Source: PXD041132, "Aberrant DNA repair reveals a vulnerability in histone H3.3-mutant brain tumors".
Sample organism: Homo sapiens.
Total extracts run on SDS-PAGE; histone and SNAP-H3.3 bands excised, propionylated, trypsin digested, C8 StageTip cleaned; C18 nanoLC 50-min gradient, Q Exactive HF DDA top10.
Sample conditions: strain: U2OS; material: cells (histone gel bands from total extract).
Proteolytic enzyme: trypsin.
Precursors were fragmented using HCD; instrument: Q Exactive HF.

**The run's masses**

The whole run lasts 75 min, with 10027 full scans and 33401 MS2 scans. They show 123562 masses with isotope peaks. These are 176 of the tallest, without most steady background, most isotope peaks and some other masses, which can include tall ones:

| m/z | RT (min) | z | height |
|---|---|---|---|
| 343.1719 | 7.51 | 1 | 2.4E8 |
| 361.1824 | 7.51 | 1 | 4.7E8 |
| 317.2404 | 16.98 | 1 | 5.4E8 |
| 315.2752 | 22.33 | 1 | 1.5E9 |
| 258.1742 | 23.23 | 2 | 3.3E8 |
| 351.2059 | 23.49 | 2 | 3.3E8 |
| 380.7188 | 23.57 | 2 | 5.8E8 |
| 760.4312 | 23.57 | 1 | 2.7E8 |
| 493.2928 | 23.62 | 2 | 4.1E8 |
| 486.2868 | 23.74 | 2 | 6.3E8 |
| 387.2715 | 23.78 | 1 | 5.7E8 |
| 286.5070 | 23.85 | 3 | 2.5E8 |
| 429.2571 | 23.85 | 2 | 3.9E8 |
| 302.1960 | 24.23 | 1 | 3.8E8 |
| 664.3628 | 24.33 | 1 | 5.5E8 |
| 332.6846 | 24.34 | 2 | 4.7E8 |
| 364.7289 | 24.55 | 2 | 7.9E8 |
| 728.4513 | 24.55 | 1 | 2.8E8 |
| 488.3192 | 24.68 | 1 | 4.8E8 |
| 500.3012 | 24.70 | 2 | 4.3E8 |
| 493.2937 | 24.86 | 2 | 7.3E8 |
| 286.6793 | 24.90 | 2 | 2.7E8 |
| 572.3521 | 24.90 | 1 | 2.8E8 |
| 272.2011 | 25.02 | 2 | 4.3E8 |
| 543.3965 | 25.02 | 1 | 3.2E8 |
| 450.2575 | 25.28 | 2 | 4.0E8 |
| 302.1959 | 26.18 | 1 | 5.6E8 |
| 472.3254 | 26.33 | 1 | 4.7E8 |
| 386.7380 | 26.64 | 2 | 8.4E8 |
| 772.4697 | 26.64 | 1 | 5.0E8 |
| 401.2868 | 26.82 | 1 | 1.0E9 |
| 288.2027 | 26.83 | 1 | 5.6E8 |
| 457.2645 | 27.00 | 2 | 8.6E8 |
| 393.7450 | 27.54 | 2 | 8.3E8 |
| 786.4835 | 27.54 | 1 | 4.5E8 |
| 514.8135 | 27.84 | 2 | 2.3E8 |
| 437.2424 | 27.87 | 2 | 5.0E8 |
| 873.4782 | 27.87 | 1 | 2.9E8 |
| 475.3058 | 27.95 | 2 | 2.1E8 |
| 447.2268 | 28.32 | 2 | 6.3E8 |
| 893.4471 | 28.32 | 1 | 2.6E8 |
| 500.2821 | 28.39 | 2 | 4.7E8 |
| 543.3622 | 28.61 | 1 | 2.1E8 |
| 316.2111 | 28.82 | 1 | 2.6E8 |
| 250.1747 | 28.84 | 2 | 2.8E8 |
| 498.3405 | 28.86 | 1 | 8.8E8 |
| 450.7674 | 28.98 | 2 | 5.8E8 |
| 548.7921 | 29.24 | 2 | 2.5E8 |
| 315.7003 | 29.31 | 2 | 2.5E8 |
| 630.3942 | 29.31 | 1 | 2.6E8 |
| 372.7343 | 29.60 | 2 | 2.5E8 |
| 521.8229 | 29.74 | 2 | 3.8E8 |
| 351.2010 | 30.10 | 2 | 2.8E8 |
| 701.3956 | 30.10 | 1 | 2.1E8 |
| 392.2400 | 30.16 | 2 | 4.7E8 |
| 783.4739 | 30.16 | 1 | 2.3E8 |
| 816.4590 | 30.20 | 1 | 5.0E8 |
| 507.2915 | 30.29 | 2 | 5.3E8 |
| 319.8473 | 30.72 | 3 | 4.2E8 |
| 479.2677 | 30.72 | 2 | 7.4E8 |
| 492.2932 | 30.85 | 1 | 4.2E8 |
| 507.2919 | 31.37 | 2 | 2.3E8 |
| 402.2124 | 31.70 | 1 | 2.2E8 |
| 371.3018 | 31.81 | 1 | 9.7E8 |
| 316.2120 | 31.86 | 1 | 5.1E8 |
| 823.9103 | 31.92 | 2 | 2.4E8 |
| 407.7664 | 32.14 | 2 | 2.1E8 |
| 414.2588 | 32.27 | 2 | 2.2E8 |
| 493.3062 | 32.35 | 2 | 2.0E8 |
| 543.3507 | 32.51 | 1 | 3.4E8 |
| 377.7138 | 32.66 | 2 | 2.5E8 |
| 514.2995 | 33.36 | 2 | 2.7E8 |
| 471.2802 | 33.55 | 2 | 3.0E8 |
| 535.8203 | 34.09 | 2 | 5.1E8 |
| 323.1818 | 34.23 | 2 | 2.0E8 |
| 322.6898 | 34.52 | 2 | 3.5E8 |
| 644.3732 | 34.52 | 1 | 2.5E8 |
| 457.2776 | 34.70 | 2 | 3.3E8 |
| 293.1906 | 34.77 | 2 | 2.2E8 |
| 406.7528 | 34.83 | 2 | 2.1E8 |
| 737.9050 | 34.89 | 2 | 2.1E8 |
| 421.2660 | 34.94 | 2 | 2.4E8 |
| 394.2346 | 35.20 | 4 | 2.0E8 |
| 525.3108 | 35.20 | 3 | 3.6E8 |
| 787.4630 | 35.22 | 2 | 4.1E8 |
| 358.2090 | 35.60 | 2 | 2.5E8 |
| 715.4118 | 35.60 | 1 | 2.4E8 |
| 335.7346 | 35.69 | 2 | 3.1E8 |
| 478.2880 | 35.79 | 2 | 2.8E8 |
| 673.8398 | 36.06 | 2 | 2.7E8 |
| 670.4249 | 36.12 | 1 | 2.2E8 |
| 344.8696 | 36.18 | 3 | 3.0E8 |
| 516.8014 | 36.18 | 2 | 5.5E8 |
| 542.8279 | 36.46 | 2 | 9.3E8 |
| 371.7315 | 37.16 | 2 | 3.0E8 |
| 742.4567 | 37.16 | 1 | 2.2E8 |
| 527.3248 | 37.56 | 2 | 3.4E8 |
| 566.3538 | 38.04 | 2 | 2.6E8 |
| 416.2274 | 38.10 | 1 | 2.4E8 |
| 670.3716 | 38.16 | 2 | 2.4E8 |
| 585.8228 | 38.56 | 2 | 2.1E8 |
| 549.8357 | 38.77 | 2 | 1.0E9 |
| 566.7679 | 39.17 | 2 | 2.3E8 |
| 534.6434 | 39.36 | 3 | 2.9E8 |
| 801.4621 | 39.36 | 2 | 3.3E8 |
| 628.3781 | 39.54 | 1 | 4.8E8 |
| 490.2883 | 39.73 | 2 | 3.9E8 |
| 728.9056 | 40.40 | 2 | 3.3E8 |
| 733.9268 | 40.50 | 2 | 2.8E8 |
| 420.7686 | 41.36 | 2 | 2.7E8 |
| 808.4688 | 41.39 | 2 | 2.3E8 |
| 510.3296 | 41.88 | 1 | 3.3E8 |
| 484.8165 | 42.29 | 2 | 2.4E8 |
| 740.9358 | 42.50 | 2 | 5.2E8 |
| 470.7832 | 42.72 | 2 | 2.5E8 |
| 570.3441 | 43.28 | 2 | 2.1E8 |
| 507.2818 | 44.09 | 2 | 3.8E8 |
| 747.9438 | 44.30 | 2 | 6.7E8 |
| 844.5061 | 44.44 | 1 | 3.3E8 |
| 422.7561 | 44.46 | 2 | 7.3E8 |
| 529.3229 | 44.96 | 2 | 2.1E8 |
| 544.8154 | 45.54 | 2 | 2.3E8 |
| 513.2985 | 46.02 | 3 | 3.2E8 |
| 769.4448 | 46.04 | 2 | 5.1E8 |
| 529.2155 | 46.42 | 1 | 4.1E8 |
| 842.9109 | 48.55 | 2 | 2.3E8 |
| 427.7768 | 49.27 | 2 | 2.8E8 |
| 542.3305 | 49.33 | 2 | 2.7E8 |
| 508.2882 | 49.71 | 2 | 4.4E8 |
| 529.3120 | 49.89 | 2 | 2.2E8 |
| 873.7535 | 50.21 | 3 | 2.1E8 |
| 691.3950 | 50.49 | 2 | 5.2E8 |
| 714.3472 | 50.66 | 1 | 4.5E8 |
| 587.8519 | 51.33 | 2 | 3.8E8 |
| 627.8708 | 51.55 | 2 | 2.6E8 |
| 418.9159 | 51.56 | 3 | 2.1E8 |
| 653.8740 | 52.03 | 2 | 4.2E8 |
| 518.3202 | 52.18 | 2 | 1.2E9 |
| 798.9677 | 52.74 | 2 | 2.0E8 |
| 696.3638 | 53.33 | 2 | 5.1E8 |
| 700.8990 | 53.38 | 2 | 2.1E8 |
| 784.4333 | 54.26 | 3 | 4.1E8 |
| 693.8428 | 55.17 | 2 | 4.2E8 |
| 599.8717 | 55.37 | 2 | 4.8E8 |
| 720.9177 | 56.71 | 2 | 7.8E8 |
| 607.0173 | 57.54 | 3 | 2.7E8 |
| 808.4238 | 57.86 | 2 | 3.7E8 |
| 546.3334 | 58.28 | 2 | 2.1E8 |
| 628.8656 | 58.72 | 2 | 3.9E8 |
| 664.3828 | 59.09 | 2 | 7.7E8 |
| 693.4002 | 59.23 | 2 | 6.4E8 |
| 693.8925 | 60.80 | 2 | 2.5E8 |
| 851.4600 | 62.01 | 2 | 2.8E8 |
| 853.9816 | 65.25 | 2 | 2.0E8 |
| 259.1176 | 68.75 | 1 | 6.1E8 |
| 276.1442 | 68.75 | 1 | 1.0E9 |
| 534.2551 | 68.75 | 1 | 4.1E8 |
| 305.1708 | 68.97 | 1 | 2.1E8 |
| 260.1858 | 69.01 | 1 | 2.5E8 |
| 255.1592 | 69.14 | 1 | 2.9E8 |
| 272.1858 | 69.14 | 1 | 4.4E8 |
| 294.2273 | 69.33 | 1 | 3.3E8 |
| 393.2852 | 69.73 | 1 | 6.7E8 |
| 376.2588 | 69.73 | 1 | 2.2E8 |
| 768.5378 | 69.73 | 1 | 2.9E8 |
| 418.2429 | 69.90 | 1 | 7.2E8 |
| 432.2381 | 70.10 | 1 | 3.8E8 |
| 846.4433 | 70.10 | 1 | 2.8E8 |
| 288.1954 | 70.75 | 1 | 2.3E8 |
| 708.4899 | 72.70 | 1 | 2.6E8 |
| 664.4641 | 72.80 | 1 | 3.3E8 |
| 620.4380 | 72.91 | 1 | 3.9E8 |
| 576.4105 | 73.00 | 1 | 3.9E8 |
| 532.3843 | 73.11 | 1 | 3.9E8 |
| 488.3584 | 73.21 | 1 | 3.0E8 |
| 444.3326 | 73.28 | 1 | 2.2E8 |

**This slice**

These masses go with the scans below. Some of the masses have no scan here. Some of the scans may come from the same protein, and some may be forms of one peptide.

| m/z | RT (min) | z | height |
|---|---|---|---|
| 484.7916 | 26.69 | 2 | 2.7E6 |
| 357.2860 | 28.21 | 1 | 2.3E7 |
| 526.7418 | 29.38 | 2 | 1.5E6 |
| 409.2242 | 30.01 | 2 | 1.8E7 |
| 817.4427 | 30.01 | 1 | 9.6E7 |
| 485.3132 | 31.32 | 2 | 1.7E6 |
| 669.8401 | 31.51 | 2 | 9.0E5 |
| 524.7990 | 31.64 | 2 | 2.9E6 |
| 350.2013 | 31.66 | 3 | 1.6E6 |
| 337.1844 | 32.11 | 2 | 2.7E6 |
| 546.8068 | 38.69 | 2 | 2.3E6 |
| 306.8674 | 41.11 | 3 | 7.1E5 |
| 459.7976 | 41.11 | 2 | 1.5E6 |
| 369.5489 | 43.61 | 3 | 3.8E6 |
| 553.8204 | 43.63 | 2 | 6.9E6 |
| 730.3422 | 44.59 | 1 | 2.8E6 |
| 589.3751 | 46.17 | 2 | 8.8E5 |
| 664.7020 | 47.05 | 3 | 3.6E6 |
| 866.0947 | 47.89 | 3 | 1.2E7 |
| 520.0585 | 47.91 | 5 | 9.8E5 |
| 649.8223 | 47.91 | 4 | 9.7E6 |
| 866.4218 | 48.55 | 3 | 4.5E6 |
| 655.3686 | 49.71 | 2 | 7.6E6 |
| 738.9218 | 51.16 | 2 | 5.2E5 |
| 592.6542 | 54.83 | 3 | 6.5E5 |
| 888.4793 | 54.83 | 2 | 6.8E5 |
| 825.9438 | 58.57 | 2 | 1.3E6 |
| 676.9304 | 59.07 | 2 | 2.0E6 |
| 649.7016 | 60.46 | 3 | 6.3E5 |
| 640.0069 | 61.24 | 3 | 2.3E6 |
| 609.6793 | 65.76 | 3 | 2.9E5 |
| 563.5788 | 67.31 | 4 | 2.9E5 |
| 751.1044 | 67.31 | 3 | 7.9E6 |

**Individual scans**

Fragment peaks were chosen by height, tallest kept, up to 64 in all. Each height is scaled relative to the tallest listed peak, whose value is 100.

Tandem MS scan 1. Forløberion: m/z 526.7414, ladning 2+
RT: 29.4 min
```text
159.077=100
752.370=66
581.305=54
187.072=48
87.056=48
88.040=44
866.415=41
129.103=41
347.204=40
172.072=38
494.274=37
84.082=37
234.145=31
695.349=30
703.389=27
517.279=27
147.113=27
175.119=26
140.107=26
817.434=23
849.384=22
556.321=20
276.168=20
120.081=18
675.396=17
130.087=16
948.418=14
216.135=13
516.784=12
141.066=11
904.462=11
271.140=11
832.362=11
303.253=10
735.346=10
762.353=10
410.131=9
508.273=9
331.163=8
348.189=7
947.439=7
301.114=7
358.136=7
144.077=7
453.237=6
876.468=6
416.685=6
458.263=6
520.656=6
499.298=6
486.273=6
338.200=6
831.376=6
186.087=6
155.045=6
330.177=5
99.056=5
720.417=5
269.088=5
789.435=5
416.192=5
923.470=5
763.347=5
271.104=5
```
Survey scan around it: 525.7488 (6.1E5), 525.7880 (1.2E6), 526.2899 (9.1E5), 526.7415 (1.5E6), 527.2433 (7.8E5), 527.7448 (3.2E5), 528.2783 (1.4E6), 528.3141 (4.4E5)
Fragment annotation: y1 +R 175.119 | y2 +T 276.168 | y3 +A 347.204 | y4 +F 494.274 | y5 +S 581.305 | y6 +N 695.349 | y7 +G 752.370 | y8 +N 866.415 | b2 +DA 187.072 | b3 +N 301.114 | b4 +G 358.136 | y3-NH3 330.177 | y7-NH3 735.346 | y8-NH3 849.384 | a1 88.040 | a2 159.077 | int(NG-CO) 144.077 | int(NG) 172.072 | int(AN) 186.087 | Imm-N 87.056 | Imm-F 120.081
Assignment: DANGNSFATR
ID confidence: 99%
Protein: Small ribosomal subunit protein eS4, X isoform (RPS4X, P62701) (or a close relative)

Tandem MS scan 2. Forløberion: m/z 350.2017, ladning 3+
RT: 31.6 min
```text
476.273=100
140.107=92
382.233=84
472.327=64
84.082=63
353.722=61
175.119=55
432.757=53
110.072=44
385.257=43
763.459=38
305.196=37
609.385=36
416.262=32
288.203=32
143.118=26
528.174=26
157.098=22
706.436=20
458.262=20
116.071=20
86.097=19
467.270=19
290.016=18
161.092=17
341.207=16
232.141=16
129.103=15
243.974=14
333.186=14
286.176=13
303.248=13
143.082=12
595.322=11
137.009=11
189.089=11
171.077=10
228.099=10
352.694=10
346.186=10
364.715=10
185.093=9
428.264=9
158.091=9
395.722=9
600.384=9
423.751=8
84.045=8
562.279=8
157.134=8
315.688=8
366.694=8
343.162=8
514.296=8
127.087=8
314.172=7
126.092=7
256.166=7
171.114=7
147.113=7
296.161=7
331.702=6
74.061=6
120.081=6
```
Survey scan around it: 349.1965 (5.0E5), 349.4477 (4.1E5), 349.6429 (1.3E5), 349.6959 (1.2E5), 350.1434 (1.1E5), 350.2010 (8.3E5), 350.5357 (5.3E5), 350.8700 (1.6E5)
Fragment annotation: y1 +R 175.119 | y2 +L 288.203 | y3 +K[Propionyl] 472.327 | y4 +H 609.385 | y4(2+) 305.196 | y5 +P 706.436 | y5(2+) 353.722 | y6 +G 763.459 | y6(2+) 382.233 | y7(2+) +T 432.757 | y8(2+) +S 476.273 | b2 +PS 185.093 | b4 +TG 343.162 | y1-NH3 158.091 | y7-H2O(2+) 423.751 | y8-H2O(2+) 467.270 | a2 157.098 | int(ST-CO) 161.092 | int(ST-H2O) 171.077 | int(ST) 189.089 | Imm-T 74.061 | Imm-L/I 86.097 | Imm-H 110.072
Assignment: PSTGPHK[Propionyl]LR
ID confidence: 90%
Protein: Small ribosomal subunit protein eS4, X isoform (RPS4X, P62701) (or a close relative)

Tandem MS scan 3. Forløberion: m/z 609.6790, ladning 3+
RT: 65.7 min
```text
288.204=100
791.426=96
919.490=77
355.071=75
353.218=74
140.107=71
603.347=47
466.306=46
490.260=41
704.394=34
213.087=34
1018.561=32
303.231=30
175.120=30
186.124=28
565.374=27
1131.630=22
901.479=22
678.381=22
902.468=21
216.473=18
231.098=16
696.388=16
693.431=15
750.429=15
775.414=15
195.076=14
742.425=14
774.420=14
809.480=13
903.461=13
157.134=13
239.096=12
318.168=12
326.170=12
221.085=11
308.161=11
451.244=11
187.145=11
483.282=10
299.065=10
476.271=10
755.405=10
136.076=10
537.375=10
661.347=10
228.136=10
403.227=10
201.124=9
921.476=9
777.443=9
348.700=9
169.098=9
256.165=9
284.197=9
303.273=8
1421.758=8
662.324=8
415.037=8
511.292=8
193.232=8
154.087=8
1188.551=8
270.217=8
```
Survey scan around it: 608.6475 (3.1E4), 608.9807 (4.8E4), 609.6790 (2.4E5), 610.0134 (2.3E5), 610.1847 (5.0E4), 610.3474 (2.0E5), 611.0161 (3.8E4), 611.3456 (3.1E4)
Fragment annotation: y1 +R 175.120 | y2 +L 288.204 | y3 +D 403.227 | y4 +S 490.260 | y5 +L 603.347 | y6 +T 704.394 | y7 +S 791.426 | y8 +Q 919.490 | y9 +V 1018.561 | y10 +L 1131.630 | y13(2+) +PAK[Propionyl] 742.425 | b2 +ET 231.098 | b6 696.388 | b6(2+) 348.700 | b7 +L 809.480 | y8-H2O 901.479 | y8-NH3 902.468 | y8-H2O(2+) 451.244 | b2-H2O 213.087 | b3-H2O 326.170 | b6-H2O 678.381 | int(PA) 169.098 | int(LS) 201.124 | int(VQ) 228.136 | int(AK[Propionyl]) 256.165 | int(PAK[Propionyl]) 353.218 | int(IPAK[Propionyl]) 466.306 | int(PAK[Propionyl]LV) 565.374 | int(PAK[Propionyl]LVQ) 693.431
Assignment: ETIPAK[Propionyl]LVQSTLSDLR
ID confidence: 90%
Protein: Sulfiredoxin-1 (SRXN1, Q9BYN0)

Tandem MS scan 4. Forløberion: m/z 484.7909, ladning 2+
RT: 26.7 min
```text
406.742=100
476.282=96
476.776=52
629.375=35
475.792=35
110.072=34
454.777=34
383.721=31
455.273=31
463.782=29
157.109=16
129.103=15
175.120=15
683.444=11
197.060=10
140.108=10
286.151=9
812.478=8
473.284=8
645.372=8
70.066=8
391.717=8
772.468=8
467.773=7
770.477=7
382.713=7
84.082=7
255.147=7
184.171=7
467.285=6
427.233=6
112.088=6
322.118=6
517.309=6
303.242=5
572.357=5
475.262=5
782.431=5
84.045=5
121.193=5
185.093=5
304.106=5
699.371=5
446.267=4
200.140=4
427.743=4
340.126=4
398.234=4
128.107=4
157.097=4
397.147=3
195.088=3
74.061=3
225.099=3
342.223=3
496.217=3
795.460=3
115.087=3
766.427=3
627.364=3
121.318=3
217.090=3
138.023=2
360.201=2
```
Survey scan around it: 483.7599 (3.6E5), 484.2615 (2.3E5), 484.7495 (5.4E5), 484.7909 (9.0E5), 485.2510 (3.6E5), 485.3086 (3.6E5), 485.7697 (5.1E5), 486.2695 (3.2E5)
Fragment annotation: y1 +R 175.120 | y6 683.444 | y6(2+) 342.223 | y7 +E 812.478 | y7(2+) 406.742 | b2 +RE 286.151 | y1-H2O 157.109 | y7-NH3 795.460 | y7-NH3(2+) 398.234 | parent-H2O(2+) 475.792 | parent-NH3(2+) 476.282 | Imm-P 70.066 | Imm-E-H2O 84.045 | Imm-R-NH3 112.088
Assignment: REPVRVGR
ID confidence: 65%
Protein: Acyl-coenzyme A thioesterase 2, mitochondrial (ACOT2, P49753), if the peptide is right
Likely interfering peptide: DSHGVAQVR (2+, m/z 484.75): b3 340.126 | b4 397.147 | y4 473.284 | b5 496.217 | y5 572.357 | y6 629.375

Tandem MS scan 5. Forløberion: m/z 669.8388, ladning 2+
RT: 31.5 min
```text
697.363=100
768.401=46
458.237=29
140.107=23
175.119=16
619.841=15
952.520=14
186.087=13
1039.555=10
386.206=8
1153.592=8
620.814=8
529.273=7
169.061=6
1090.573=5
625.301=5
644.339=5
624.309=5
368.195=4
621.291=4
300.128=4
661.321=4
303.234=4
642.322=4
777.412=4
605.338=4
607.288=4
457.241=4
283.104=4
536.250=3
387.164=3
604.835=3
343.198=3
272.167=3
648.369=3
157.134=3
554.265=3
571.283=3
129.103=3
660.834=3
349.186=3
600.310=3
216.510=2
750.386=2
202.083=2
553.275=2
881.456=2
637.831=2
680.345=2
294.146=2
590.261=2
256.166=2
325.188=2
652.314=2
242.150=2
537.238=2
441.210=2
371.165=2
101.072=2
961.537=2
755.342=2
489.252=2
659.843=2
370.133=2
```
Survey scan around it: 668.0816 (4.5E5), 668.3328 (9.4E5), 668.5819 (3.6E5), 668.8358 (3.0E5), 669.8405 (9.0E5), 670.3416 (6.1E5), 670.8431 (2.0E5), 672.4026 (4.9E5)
Fragment annotation: y1 +R 175.119 | y4 +PAD 458.237 | y5 +A 529.273 | y6 +A 600.310 | y7 +P 697.363 | y7(2+) 349.186 | y8 +A 768.401 | y9 +K[Propionyl] 952.520 | y10 +S 1039.555 | y11 +N 1153.592 | b2 +GQ 186.087 | b3 +N 300.128 | b4 +S 387.164 | b5 +K[Propionyl] 571.283 | b6 +A 642.322 | b9 +PAA 881.456 | y4-NH3 441.210 | y8-H2O 750.386 | b2-NH3 169.061 | b3-NH3 283.104 | b4-NH3 370.133 | b5-H2O 553.275 | b6-H2O 624.309 | b6-NH3 625.301 | parent-H2O(2+) 660.834 | int(NS) 202.083 | int(K[Propionyl]A) 256.166 | int(SK[Propionyl]A-H2O) 325.188 | int(SK[Propionyl]A) 343.198 | int(NSK[Propionyl]-H2O) 368.195 | int(NSK[Propionyl]) 386.206 | int(NSK[Propionyl]A) 457.241 | Imm-Q 101.072
Assignment: GQNSK[Propionyl]APAAPADR
ID confidence: 90%
Protein: Zinc finger CCCH domain-containing protein 18 (ZC3H18, Q86VM9)

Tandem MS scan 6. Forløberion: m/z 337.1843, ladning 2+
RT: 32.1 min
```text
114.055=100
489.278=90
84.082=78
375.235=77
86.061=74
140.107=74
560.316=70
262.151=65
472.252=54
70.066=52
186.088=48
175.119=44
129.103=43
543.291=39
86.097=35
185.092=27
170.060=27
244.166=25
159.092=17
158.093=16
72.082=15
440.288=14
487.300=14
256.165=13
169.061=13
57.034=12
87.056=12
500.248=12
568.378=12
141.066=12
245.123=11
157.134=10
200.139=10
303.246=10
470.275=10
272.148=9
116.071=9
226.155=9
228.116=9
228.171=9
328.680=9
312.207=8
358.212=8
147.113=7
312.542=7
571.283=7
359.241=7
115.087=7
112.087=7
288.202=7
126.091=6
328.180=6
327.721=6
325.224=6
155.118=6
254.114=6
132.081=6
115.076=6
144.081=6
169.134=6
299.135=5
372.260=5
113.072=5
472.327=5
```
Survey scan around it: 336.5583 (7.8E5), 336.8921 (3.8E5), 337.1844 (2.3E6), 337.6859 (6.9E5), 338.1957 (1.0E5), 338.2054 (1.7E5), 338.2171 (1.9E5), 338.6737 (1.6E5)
Fragment annotation: y1 +R 175.119 | y2 +S 262.151 | y3 +L 375.235 | y5 +GG 489.278 | y6 +A 560.316 | b1 +[Acetyl]-A 114.055 | b2 +A 185.092 | b4 +GG 299.135 | y1-NH3 158.093 | y2-NH3 245.123 | y3-NH3 358.212 | y5-NH3 472.252 | y6-NH3 543.291 | y6-NH3(2+) 272.148 | a1 86.061 | parent-H2O(2+) 328.180 | int(AGG) 186.088 | Imm-L/I 86.097 | Imm-R-NH3 112.087
Assignment: [Acetyl]-AAGGLSR
ID confidence: 45%
Lower-ranked matches: [Acetyl]-AAGGISR [45%]
Leucine and isoleucine cannot be told apart here.
Protein: Piwi-like protein 2 (PIWIL2, Q8TC59) (or a close relative)

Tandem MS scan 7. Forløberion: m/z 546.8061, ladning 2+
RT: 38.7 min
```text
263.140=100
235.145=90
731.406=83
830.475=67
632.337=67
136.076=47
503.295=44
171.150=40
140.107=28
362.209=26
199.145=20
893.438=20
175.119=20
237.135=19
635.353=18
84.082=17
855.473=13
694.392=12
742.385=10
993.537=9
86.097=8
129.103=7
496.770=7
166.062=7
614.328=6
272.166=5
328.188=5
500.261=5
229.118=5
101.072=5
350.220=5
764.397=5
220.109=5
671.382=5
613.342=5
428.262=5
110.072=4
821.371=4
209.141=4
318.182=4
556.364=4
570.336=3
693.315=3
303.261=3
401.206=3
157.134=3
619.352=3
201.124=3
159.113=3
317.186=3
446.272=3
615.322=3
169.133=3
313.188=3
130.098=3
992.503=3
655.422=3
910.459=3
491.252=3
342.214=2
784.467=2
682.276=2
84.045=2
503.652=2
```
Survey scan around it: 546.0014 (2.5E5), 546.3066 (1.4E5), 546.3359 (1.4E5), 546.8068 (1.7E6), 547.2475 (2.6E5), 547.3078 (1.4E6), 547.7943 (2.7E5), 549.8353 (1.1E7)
Fragment annotation: y1 +R 175.119 | y3 +SK[Propionyl] 446.272 | y4 +G 503.295 | y5 +E 632.337 | y6 +V 731.406 | y7 +V 830.475 | y8 +Y 993.537 | b2 +VY 263.140 | b3 +V 362.209 | y2-NH3 342.214 | y3-H2O 428.262 | y5-H2O 614.328 | a2 235.145 | int(VV-CO) 171.150 | int(VV) 199.145 | int(VE-CO) 201.124 | int(VE) 229.118 | int(VVE) 328.188 | int(YVVE) 491.252 | Imm-E-H2O 84.045 | Imm-Y 136.076
Assignment: VYVVEGSK[Propionyl]R
ID confidence: 90%
Protein: CAAX prenyl protease 1 homolog (ZMPSTE24, O75844)

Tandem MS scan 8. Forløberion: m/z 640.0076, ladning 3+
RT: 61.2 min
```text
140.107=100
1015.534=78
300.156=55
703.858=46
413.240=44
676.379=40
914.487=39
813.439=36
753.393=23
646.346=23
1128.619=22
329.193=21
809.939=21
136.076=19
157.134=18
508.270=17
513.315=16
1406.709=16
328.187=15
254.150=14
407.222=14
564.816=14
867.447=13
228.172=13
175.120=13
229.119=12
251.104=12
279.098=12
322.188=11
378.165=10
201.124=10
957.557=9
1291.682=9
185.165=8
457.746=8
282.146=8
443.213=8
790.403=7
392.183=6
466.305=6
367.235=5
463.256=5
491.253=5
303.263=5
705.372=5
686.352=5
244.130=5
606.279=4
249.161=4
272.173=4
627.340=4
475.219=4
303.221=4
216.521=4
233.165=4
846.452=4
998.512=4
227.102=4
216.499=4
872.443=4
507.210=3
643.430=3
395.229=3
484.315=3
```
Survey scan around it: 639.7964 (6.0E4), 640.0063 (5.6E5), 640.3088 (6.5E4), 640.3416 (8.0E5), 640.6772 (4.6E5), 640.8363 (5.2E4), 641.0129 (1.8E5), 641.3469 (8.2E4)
Fragment annotation: y1 +R 175.120 | y2 +P 272.173 | y3 +G 329.193 | y4 +K[Propionyl] 513.315 | y5 +Y 676.379 | y6 +H 813.439 | y6(2+) 407.222 | y7 +T 914.487 | y7(2+) 457.746 | y8 +T 1015.534 | y8(2+) 508.270 | y9 +I 1128.619 | y9(2+) 564.816 | y10 +Y 1291.682 | y10(2+) 646.346 | y11 +D 1406.709 | y11(2+) 703.858 | y12(2+) +V 753.393 | y13(2+) +L 809.939 | y14(2+) +D 867.447 | b2 +K[Propionyl]D 300.156 | b3 +L 413.240 | b5 +VD 627.340 | b6 +Y 790.403 | y8-NH3 998.512 | b2-H2O 282.146 | b3-H2O 395.229 | a1 157.134 | int(DL-CO) 201.124 | int(DL) 229.119 | int(DY-CO) 251.104 | int(DY) 279.098 | int(DLV) 328.187 | int(VDY) 378.165 | int(DYI) 392.183 | int(DLVD) 443.213 | int(LVDY) 491.253 | Imm-Y 136.076
Assignment: K[Propionyl]DLVDYITTHYK[Propionyl]GPR
ID confidence: 80%
Lower-ranked matches: [Propionyl]-KDLVDYITTHYK[Propionyl]GPR [10%]
These differ only in where the modification sits.
Protein: Mitochondrial-processing peptidase subunit beta (PMPCB, O75439)

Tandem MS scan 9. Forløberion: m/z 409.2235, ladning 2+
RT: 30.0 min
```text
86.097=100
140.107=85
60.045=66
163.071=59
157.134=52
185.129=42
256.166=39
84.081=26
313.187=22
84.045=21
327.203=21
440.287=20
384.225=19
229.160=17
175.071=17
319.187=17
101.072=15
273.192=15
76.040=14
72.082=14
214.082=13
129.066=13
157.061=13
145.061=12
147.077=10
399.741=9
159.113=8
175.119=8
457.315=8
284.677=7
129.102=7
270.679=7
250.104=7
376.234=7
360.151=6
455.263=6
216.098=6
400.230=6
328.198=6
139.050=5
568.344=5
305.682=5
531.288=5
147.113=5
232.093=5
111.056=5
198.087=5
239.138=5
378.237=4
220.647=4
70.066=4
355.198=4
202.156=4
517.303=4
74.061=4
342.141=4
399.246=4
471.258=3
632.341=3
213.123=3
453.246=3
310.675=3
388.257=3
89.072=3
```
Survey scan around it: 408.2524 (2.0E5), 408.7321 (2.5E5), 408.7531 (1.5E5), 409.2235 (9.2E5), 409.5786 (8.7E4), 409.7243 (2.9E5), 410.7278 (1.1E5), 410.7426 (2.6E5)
Fragment annotation: y1 +G 76.040 | y2 +S 163.071 | y3 +S 250.104 | b2 +LA 185.129 | b3 +A 256.166 | b4 +K[Propionyl] 440.287 | b4(2+) 220.647 | b5 +Q 568.344 | b5(2+) 284.677 | y2-H2O 145.061 | y3-H2O 232.093 | y4-H2O 360.151 | b6-H2O(2+) 319.187 | a2 157.134 | int(SS-CO) 147.077 | int(SS-H2O) 157.061 | int(SS) 175.071 | int(QS-H2O) 198.087 | int(QS) 216.098 | int(K[Propionyl]Q) 313.187 | int(AAK[Propionyl]) 327.203 | int(AK[Propionyl]Q) 384.225 | int(AAK[Propionyl]Q) 455.263 | int(AK[Propionyl]QS) 471.258 | Imm-S 60.045 | Imm-Q-NH3 84.045 | Imm-L/I 86.097 | Imm-Q 101.072
Assignment: LAAK[Propionyl]QSSG
ID confidence: 90%
Protein: Small ribosomal subunit protein eS4, X isoform (RPS4X, P62701) (or a close relative)

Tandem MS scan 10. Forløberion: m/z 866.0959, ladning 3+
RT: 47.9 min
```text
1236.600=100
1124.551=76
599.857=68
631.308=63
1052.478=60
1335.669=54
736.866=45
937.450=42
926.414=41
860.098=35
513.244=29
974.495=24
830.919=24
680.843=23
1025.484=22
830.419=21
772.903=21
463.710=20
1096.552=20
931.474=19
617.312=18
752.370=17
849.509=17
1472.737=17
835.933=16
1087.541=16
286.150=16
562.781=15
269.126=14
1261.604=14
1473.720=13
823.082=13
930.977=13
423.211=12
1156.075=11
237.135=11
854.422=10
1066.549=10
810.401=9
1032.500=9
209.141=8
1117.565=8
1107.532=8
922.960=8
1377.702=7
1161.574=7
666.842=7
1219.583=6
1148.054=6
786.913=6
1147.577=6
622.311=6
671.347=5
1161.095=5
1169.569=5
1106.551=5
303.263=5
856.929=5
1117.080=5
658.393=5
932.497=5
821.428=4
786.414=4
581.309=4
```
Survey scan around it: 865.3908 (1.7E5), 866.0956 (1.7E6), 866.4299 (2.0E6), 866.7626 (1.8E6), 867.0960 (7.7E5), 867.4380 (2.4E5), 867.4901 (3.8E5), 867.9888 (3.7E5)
Fragment annotation: y5 581.309 | y7 +GN 752.370 | y9 +AN 937.450 | y10 +D 1052.478 | y11 +K[Propionyl] 1236.600 | y12 +V 1335.669 | y13 +H 1472.737 | y13(2+) 736.866 | y15(2+) +VV 835.933 | y20(2+) 1087.541 | y21(2+) +H 1156.075 | y22(3+) +R 823.082 | b2 +ER 286.150 | b3 +H 423.211 | b8 926.414 | b8(2+) 463.710 | b9 +V 1025.484 | b9(2+) 513.244 | b10 +V 1124.551 | b10(2+) 562.781 | b11 +H 1261.604 | b11(2+) 631.308 | b12(2+) +V 680.843 | b13(2+) +K[Propionyl] 772.903 | b14(2+) +D 830.419 | b16(2+) +AN 922.960 | y11-NH3 1219.583 | b2-NH3 269.126 | b10-H2O 1106.551 | b10-NH3 1107.532 | b11-H2O(2+) 622.311 | b15-H2O(2+) 856.929 | a10 1096.552 | parent-H2O(3+) 860.098 | int(VH-CO) 209.141 | int(VH) 237.135 | b14(2+) isotope 830.919
Assignment: ERHPGSFDVVHVK[Propionyl]DANGNSFATR
ID confidence: 90%
Protein: Small ribosomal subunit protein eS4, X isoform (RPS4X, P62701) (or a close relative)

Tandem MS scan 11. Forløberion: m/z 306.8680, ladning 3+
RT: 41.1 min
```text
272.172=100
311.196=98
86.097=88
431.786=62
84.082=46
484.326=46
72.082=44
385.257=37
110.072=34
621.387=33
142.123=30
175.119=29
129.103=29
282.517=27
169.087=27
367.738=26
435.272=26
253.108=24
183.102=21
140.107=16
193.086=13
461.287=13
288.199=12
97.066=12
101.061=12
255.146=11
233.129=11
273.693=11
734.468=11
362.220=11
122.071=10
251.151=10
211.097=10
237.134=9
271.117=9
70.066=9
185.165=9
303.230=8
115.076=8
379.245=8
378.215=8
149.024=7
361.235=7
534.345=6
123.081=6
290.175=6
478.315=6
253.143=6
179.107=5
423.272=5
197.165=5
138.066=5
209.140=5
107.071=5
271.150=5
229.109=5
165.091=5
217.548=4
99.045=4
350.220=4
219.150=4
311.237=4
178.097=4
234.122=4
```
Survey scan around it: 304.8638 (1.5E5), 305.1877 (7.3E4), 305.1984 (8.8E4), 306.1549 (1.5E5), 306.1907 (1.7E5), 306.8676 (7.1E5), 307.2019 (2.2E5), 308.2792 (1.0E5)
Fragment annotation: y1 +R 175.119 | y2 +P 272.172 | y3 +I 385.257 | y4 +V 484.326 | y5 +H 621.387 | y5(2+) 311.196 | y6 +L 734.468 | y6(2+) 367.738 | b3 +K[Propionyl]LH 435.272 | b4 +V 534.345 | y2-NH3 255.146 | int(HV-CO) 209.140 | int(HV) 237.134 | int(LH) 251.151 | int(LHV) 350.220 | Imm-P 70.066 | Imm-V 72.082 | Imm-L/I 86.097 | Imm-H 110.072
Assignment: K[Propionyl]LHVIPR
ID confidence: 85%
Protein: U3 small nucleolar RNA-interacting protein 2 (RRP9, O43818)

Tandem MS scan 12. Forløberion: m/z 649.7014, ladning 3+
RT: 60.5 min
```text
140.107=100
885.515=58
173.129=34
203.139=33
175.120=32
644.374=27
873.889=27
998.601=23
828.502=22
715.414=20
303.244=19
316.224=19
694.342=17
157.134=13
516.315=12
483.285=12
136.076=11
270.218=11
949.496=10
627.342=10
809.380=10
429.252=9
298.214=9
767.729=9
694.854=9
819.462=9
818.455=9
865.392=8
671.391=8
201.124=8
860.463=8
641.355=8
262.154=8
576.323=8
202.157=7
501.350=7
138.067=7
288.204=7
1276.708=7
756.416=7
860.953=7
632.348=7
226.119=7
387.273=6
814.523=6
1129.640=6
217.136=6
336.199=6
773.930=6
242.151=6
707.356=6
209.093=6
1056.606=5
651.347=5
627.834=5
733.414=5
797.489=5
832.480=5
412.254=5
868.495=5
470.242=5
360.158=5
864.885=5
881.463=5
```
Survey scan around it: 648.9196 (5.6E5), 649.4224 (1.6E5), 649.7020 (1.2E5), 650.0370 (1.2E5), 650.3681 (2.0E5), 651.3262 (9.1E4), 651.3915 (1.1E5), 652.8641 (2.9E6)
Fragment annotation: y1 +R 175.120 | y2 +I 288.204 | y3 +V 387.273 | y4 +E 516.315 | y5 +Q 644.374 | y6 +K[Propionyl] 828.502 | y7 +G 885.515 | y8 +L 998.601 | y9 +M 1129.640 | y10 +F 1276.708 | b5 671.391 | b5(2+) 336.199 | b6 +F 818.455 | b7 +M 949.496 | y5-NH3 627.342 | y7-NH3 868.495 | b2-NH3 226.119 | b4-NH3 470.242 | int(PFK[Propionyl]) 429.252 | int(PFK[Propionyl]F) 576.323 | int(PFK[Propionyl]FM) 707.356 | b6 isotope 819.462
Assignment: NKPFK[Propionyl]FMLGK[Propionyl]QEVIR
ID confidence: 90%
Protein: Peptidyl-prolyl cis-trans isomerase FKBP1A (FKBP1A, P62942) (or a close relative)

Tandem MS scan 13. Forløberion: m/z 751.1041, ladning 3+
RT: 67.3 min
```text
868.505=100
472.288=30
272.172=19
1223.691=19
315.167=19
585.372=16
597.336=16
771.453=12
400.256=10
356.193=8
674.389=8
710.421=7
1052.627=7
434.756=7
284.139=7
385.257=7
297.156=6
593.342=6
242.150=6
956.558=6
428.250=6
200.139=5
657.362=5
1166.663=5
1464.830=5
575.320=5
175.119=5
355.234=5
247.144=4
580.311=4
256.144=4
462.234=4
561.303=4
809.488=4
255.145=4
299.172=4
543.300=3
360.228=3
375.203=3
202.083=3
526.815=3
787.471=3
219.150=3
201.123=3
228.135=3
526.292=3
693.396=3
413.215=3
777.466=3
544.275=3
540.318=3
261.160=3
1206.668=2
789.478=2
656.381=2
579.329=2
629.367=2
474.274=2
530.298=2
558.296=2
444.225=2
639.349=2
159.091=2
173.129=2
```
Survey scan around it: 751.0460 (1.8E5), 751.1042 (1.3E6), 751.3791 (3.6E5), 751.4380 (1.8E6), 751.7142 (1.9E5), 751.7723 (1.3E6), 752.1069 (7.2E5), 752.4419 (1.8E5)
Fragment annotation: y1 +R 175.119 | y2 +P 272.172 | y3 +L 385.257 | y4 +S 472.288 | y5 +I 585.372 | y6 +W 771.453 | y7 +P 868.505 | y7(2+) 434.756 | y8 +K[Propionyl] 1052.627 | y8(2+) 526.815 | y9 +N 1166.663 | y10 +G 1223.691 | y12 +GK[Propionyl] 1464.830 | b2 +LS 201.123 | b3 +N 315.167 | b4 +I 428.250 | b5 +F 575.320 | b6 +V 674.389 | b7 +I 787.471 | y2-NH3 255.145 | y4-NH3(2+) 228.135 | y10-NH3 1206.668 | b3-H2O 297.156 | b5-NH3 558.296 | b6-H2O 656.381 | b6-NH3 657.362 | a2 173.129 | a4 400.256 | int(SN) 202.083 | int(FV-CO) 219.150 | int(GK[Propionyl]) 242.150 | int(FV) 247.144 | int(PW-CO) 256.144 | int(IF) 261.160 | int(PW) 284.139 | int(NK[Propionyl]) 299.172 | int(IGK[Propionyl]) 355.234 | int(K[Propionyl]GN) 356.193 | int(IFV) 360.228 | int(NIF) 375.203 | int(GK[Propionyl]GN) 413.215 | int(SNIF) 462.234 | int(NIFV) 474.274 | int(K[Propionyl]GNK[Propionyl]) 540.318 | int(PWISL) 597.336 | Imm-W 159.091
Assignment: LSNIFVIGK[Propionyl]GNK[Propionyl]PWISLPR
ID confidence: 90%
Protein: Small ribosomal subunit protein eS4, X isoform (RPS4X, P62701)

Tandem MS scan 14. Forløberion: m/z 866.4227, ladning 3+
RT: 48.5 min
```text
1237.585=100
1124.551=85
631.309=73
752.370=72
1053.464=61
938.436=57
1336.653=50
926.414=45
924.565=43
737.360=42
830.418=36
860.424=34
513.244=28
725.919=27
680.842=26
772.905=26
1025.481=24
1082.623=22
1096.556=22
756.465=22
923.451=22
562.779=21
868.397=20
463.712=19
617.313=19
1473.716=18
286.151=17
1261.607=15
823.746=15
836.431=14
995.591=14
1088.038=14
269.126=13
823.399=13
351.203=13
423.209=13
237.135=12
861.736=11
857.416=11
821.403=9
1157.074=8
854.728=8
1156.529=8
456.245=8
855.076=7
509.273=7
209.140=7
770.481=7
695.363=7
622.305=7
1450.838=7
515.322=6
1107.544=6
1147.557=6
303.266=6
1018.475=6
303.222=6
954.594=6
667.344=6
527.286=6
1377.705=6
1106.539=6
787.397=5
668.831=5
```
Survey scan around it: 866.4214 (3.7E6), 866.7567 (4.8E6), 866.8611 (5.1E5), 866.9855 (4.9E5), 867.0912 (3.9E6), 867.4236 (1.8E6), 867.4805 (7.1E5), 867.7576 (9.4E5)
Fragment annotation: y7 752.370 | y11 1237.585 | y12 +V 1336.653 | y12(2+) 668.831 | y13 +H 1473.716 | y13(2+) 737.360 | y15(2+) +VV 836.431 | y20(2+) 1088.038 | b2 +ER 286.151 | b3 +H 423.209 | b8 926.414 | b8(2+) 463.712 | b9 +V 1025.481 | b9(2+) 513.244 | b10 +V 1124.551 | b10(2+) 562.779 | b11 +H 1261.607 | b11(2+) 631.309 | b12(2+) +V 680.842 | b16(2+) 923.451 | y21-H2O(2+) 1147.557 | b2-NH3 269.126 | b10-H2O 1106.539 | b11-H2O(2+) 622.305 | b15-H2O(2+) 857.416 | a10 1096.556 | parent-H2O(3+) 860.424 | int(VH-CO) 209.140 | int(VH) 237.135 | b10-H2O isotope 1107.544
Assignment: ERHPGSFDVVHVK[Carbamidomethyl]DANGNSFATR
ID confidence: 35%
Protein: Small ribosomal subunit protein eS4, X isoform (RPS4X, P62701) (or a close relative), if the peptide is right

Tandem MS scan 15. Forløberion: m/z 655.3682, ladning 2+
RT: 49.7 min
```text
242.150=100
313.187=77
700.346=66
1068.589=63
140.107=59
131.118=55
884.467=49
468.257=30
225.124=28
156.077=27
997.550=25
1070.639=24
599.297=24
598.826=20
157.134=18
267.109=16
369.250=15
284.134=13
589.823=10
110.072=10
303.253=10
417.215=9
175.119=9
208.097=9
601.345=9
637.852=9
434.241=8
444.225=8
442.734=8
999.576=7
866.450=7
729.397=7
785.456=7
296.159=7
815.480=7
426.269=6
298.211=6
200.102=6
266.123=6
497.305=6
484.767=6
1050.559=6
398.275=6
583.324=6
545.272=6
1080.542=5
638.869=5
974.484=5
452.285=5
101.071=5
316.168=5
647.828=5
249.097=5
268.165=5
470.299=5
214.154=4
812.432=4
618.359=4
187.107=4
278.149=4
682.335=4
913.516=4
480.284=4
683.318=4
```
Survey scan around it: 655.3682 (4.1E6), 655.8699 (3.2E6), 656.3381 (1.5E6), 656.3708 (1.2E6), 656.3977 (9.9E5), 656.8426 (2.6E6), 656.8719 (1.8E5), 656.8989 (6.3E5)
Fragment annotation: y1 +H 156.077 | y2 +Q 284.134 | y3 +K[Propionyl] 468.257 | y4 +M 599.297 | y5 +T 700.346 | y6 +K[Propionyl] 884.467 | y6(2+) 442.734 | y7 +L 997.550 | y8 +A 1068.589 | y9(2+) +Q 598.826 | b2 +LQ 242.150 | b3 +A 313.187 | b4 +L 426.269 | y2-H2O 266.123 | y2-NH3 267.109 | y5-H2O 682.335 | y5-NH3 683.318 | y6-H2O 866.450 | y9-H2O(2+) 589.823 | b2-NH3 225.124 | b3-NH3 296.159 | a2 214.154 | a4 398.275 | int(QA) 200.102 | int(LK[Propionyl]) 298.211 | int(MK[Propionyl]) 316.168 | int(ALK[Propionyl]) 369.250 | int(K[Propionyl]TM) 417.215 | int(MK[Propionyl]Q) 444.225 | int(ALK[Propionyl]T) 470.299 | int(QALK[Propionyl]) 497.305 | int(TMK[Propionyl]Q) 545.272 | Imm-Q 101.071 | Imm-H 110.072
Assignment: LQALK[Propionyl]TMK[Propionyl]QH
ID confidence: 90%
Protein: CAAX prenyl protease 1 homolog (ZMPSTE24, O75844)

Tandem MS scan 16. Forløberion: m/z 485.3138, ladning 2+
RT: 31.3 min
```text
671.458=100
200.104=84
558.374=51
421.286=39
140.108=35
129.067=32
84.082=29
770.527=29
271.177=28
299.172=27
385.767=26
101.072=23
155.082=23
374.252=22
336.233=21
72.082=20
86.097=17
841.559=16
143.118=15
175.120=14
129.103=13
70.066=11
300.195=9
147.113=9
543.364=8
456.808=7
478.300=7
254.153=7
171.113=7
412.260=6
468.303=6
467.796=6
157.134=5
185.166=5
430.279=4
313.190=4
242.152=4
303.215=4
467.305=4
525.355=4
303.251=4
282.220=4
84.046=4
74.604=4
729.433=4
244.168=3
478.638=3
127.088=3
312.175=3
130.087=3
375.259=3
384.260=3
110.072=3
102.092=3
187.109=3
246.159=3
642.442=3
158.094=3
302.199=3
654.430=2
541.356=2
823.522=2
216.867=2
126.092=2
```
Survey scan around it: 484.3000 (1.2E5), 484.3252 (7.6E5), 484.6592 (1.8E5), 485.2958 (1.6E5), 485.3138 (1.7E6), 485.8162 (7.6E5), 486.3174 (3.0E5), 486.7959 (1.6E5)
Fragment annotation: y1 +K 147.113 | y2 +R 303.215 | y3 +A 374.252 | y4 +K[Propionyl] 558.374 | y5 +I 671.458 | y5(2+) 336.233 | y6 +V 770.527 | y6(2+) 385.767 | y7 +A 841.559 | y7(2+) 421.286 | y8(2+) +A 456.808 | b2 +GA 129.067 | b3 +A 200.104 | b4 +V 299.172 | b5 +I 412.260 | b8 +K[Propionyl]AR 823.522 | y1-H2O 129.103 | y1-NH3 130.087 | y4-NH3(2+) 271.177 | y5-NH3 654.430 | a2 101.072 | a5 384.260 | int(AV-CO) 143.118 | int(AV) 171.113 | int(AAV) 242.152 | int(IK[Propionyl]AR) 525.355 | Imm-V 72.082 | Imm-K-NH3 84.082 | Imm-L/I 86.097
Assignment: GAAVIK[Propionyl]ARK
ID confidence: 90%
Protein: Malate dehydrogenase, cytoplasmic (MDH1, P40925)

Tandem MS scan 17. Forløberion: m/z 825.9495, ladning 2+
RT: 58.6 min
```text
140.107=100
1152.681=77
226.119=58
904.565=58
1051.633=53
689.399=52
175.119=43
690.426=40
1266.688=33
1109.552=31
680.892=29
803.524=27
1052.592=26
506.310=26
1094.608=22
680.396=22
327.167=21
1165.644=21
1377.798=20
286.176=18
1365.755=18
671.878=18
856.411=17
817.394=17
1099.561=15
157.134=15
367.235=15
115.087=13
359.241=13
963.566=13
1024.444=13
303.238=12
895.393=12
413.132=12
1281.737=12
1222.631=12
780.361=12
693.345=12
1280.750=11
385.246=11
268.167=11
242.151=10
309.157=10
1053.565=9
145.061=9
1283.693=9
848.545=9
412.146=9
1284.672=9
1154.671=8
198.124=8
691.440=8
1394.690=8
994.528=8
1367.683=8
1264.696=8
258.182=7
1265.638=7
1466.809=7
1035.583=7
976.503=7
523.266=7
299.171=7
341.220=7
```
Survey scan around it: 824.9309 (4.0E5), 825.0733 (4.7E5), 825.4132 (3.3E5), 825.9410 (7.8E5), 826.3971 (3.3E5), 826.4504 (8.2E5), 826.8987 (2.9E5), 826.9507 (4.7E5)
Fragment annotation: y1 +R 175.119 | y2 +K[Propionyl] 359.241 | y3 +F 506.310 | y4 +K[Propionyl] 690.426 | y6 +TL 904.565 | y7 +F 1051.633 | y8 +T 1152.681 | y9 +Q 1280.750 | y10 +P 1377.798 | y10(2+) 689.399 | b2 +SG 145.061 | y10-H2O(2+) 680.396 | y10-NH3(2+) 680.892 | int(PQT-H2O) 309.157 | int(PQT) 327.167
Assignment: SGEPQTFTLK[Propionyl]FK[Propionyl]R
ID confidence: 90%
Protein: Integrin beta-1 (ITGB1, P05556)

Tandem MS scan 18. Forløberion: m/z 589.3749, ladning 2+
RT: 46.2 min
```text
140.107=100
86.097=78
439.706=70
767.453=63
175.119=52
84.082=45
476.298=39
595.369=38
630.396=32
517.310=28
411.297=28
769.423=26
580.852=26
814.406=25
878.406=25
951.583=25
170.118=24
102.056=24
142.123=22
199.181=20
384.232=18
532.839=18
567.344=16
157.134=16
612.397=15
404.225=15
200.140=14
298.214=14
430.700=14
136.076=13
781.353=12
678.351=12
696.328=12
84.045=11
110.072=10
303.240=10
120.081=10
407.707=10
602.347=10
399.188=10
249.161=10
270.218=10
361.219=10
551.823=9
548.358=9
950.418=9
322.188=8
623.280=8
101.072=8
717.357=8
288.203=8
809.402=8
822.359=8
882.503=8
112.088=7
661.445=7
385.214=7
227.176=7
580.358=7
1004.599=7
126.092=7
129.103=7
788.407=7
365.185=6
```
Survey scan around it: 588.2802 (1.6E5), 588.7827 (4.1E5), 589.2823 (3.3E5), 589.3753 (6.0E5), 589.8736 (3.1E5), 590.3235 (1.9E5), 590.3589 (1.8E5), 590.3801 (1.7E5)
Fragment annotation: y1 +R 175.119 | y3 +TQ 404.225 | y4 +L 517.310 | y5 +I 630.396 | y6 +H 767.453 | y6(2+) 384.232 | y7 +K[Propionyl] 951.583 | y7(2+) 476.298 | y8(2+) +L 532.839 | b2 +IL 227.176 | b3 +K[Propionyl] 411.297 | b4 +H 548.358 | b5 +I 661.445 | a2 199.181 | parent-NH3(2+) 580.852 | Imm-Q-NH3 84.045 | Imm-L/I 86.097 | Imm-Q 101.072 | Imm-H 110.072 | Imm-R-NH3 112.088
Assignment: ILK[Propionyl]HILTQR
ID confidence: 90%
Protein: DNA polymerase alpha subunit B (POLA2, Q14181)

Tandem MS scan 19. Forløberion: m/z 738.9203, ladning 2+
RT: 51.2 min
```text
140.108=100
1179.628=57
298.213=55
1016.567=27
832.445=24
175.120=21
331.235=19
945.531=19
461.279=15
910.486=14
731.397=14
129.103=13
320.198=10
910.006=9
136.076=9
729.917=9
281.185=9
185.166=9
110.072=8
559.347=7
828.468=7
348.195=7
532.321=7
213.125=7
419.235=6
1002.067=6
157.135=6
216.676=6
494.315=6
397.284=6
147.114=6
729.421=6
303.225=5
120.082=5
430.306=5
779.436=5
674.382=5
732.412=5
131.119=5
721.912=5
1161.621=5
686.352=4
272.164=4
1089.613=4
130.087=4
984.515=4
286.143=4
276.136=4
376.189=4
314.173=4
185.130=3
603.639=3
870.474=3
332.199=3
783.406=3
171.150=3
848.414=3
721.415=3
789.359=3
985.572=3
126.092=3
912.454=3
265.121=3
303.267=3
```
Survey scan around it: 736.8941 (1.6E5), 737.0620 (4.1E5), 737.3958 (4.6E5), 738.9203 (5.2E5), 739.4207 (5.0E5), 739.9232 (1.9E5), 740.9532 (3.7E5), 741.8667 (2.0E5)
Fragment annotation: y1 +K 147.114 | y2 +K[Propionyl] 331.235 | y3 +V 430.306 | y4 +E 559.347 | y5 +D 674.382 | y6 +G 731.397 | y7 +T 832.445 | y8 +L 945.531 | y9 +A 1016.567 | y10 +Y 1179.628 | b2 +LK[Propionyl] 298.213 | b3 +Y 461.279 | b4 +A 532.321 | y1-H2O 129.103 | y1-NH3 130.087 | y10-H2O 1161.621 | b2-NH3 281.185 | b6-NH3 729.421 | parent-H2O(2+) 729.917 | int(AL-CO) 157.135 | int(AL) 185.130 | int(LTG) 272.164 | int(K[Propionyl]Y-CO) 320.198 | int(K[Propionyl]Y) 348.195 | Imm-Y 136.076
Assignment: LK[Propionyl]YALTGDEVK[Propionyl]K
ID confidence: 90%
Protein: Small ribosomal subunit protein eS4, X isoform (RPS4X, P62701) (or a close relative)

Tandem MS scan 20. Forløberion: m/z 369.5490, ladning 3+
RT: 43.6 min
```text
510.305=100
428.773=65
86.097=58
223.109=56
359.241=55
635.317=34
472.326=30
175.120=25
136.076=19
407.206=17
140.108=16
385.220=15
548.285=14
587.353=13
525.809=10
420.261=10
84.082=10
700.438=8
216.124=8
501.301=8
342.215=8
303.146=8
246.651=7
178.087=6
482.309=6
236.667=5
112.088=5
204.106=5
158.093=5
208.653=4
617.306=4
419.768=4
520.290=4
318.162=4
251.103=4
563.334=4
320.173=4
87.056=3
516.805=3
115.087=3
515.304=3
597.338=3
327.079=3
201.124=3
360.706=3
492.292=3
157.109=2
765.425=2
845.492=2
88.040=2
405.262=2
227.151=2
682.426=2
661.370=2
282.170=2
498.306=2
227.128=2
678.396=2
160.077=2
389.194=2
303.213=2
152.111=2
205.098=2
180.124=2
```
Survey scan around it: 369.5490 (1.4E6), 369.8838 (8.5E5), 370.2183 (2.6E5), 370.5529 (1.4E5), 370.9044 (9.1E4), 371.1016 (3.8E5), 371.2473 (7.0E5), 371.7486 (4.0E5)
Fragment annotation: y1 +R 175.120 | y2 +K[Propionyl] 359.241 | y2(2+) 180.124 | y3 +I 472.326 | y3(2+) 236.667 | y4 +D 587.353 | y5 +L 700.438 | y6(2+) +R 428.773 | y7(2+) +Y 510.305 | b2 +SY 251.103 | b3 +R 407.206 | b3(2+) 204.106 | b4 +L 520.290 | b5 +D 635.317 | b5(2+) 318.162 | y1-H2O 157.109 | y1-NH3 158.093 | y2-NH3 342.215 | y5-H2O 682.426 | y6-H2O(2+) 419.768 | y6-NH3(2+) 420.261 | y7-H2O(2+) 501.301 | b3-H2O 389.194 | b5-H2O 617.306 | a2 223.109 | a4 492.292 | int(YR) 320.173 | int(RLD) 385.220 | int(RLDI) 498.306 | int(YRLD) 548.285 | Imm-L/I 86.097 | Imm-D 88.040 | Imm-R-NH3 112.088 | Imm-Y 136.076
Assignment: SYRLDIK[Propionyl]R
ID confidence: 90%
Protein: Histone acetyltransferase type B catalytic subunit (HAT1, O14929)

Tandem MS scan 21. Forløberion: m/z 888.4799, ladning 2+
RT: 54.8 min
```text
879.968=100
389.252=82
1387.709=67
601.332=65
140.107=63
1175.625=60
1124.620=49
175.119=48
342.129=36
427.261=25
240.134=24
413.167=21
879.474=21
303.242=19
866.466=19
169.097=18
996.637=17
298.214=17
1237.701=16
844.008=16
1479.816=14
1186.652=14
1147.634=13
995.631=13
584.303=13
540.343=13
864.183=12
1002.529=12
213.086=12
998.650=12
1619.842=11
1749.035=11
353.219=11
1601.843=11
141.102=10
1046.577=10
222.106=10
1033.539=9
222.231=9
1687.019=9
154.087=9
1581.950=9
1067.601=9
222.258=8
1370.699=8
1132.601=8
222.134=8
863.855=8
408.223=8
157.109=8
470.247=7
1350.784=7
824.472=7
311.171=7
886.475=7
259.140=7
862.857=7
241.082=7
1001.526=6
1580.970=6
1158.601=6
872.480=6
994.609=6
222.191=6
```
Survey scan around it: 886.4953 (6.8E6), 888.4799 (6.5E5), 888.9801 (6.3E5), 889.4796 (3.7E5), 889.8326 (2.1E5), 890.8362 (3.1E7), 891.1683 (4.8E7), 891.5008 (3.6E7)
Fragment annotation: y1 +R 175.119 | y3 +LT 389.252 | y5 +PD 601.332 | y8 +GVE 886.475 | y9 +F 1033.539 | y10 +V 1132.601 | y14 1619.842 | b9 1046.577 | b10 +E 1175.625 | b12 +PD 1387.709 | b14 +LT 1601.843 | y1-H2O 157.109 | y2-NH3 259.140 | y5-NH3 584.303 | b7-H2O 872.480 | b10-NH3 1158.601 | a10 1147.634 | parent-H2O(2+) 879.474 | parent-NH3(2+) 879.968 | int(PD) 213.086 | int(EPD) 342.129
Assignment: RAMK[Propionyl]TVFGVEPDLTR
ID confidence: 85%
Protein: Cytosolic non-specific dipeptidase (CNDP2, Q96KP4)

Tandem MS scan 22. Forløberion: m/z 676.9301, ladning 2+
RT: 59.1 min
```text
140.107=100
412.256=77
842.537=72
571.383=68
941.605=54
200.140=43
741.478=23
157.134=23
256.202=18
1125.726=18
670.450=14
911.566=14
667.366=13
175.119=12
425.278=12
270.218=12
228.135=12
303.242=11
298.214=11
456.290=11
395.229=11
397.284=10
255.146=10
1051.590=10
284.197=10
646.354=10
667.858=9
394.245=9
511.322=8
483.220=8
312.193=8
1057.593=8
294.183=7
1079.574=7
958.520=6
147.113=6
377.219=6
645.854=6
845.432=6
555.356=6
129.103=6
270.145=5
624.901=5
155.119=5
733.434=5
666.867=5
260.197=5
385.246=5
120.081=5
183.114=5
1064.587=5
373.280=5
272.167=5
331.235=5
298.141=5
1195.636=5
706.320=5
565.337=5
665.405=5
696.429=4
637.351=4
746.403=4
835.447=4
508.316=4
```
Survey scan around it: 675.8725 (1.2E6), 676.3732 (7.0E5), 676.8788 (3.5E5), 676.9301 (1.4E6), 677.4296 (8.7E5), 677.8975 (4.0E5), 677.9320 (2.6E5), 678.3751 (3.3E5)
Fragment annotation: nothing assigned
Assignment: none found

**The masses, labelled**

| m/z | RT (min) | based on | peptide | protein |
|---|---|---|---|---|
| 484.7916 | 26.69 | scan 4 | REPVRVGR (uncertain) | ACOT2, if the peptide is right |
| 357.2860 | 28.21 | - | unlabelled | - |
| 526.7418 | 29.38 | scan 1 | DANGNSFATR | RPS4X (or a close relative) |
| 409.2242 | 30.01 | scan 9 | LAAK[Propionyl]QSSG | RPS4X (or a close relative) |
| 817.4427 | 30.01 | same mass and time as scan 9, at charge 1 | LAAK[Propionyl]QSSG | RPS4X (or a close relative) |
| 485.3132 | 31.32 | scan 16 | GAAVIK[Propionyl]ARK | MDH1 |
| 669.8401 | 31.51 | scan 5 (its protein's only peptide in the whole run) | GQNSK[Propionyl]APAAPADR | ZC3H18 (rests on one peptide) |
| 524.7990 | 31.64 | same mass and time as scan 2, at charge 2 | PSTGPHK[Propionyl]LR | RPS4X (or a close relative) |
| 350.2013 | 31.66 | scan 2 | PSTGPHK[Propionyl]LR | RPS4X (or a close relative) |
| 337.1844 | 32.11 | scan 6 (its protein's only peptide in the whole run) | [Acetyl]-AAGGLSR (I or L uncertain) | PIWIL2 (or a close relative) (rests on one peptide) |
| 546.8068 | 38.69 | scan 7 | VYVVEGSK[Propionyl]R | ZMPSTE24 |
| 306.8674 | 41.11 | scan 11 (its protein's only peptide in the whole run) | K[Propionyl]LHVIPR | RRP9 (rests on one peptide) |
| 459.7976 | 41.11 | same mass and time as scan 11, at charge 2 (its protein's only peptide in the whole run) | K[Propionyl]LHVIPR | RRP9 (rests on one peptide) |
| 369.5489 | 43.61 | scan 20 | SYRLDIK[Propionyl]R | HAT1 |
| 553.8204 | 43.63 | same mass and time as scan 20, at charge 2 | SYRLDIK[Propionyl]R | HAT1 |
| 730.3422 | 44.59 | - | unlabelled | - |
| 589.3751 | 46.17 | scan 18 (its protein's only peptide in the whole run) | ILK[Propionyl]HILTQR | POLA2 (rests on one peptide) |
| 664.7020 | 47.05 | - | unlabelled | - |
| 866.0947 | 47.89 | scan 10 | ERHPGSFDVVHVK[Propionyl]DANGNSFATR | RPS4X (or a close relative) |
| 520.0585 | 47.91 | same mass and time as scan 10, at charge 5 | ERHPGSFDVVHVK[Propionyl]DANGNSFATR | RPS4X (or a close relative) |
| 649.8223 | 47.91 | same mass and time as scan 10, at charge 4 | ERHPGSFDVVHVK[Propionyl]DANGNSFATR | RPS4X (or a close relative) |
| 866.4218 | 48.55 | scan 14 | ERHPGSFDVVHVK[Carbamidomethyl]DANGNSFATR (only a guess) | RPS4X (or a close relative), if the peptide is right |
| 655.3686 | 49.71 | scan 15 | LQALK[Propionyl]TMK[Propionyl]QH | ZMPSTE24 |
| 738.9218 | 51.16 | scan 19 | LK[Propionyl]YALTGDEVK[Propionyl]K | RPS4X (or a close relative) |
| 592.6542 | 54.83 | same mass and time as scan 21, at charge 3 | RAMK[Propionyl]TVFGVEPDLTR | CNDP2 |
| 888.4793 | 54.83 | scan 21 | RAMK[Propionyl]TVFGVEPDLTR | CNDP2 |
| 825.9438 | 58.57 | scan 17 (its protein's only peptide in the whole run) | SGEPQTFTLK[Propionyl]FK[Propionyl]R | ITGB1 (rests on one peptide) |
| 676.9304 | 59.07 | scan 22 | unlabelled | - |
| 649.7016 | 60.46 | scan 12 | NKPFK[Propionyl]FMLGK[Propionyl]QEVIR | FKBP1A (or a close relative) |
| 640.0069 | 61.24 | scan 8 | K[Propionyl]DLVDYITTHYK[Propionyl]GPR (site uncertain) | PMPCB |
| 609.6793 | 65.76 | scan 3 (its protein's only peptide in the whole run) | ETIPAK[Propionyl]LVQSTLSDLR | SRXN1 (rests on one peptide) |
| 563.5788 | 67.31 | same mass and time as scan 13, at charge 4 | LSNIFVIGK[Propionyl]GNK[Propionyl]PWISLPR | RPS4X |
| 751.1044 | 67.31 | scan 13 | LSNIFVIGK[Propionyl]GNK[Propionyl]PWISLPR | RPS4X |

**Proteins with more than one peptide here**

- Scans 1, 2, 9, 10, 13 and 19: 6 peptides of Small ribosomal subunit protein eS4, X isoform (RPS4X, P62701). These scans cover residues 31-39, 52-63, 199-240 and 256-263 of its 263 residues. 5 of the peptides could also come from a close relative. Scan 14 may belong here too.
- Scans 7 and 15: 2 peptides of CAAX prenyl protease 1 homolog (ZMPSTE24, O75844). These scans cover residues 252-260 and 466-475 of its 475 residues.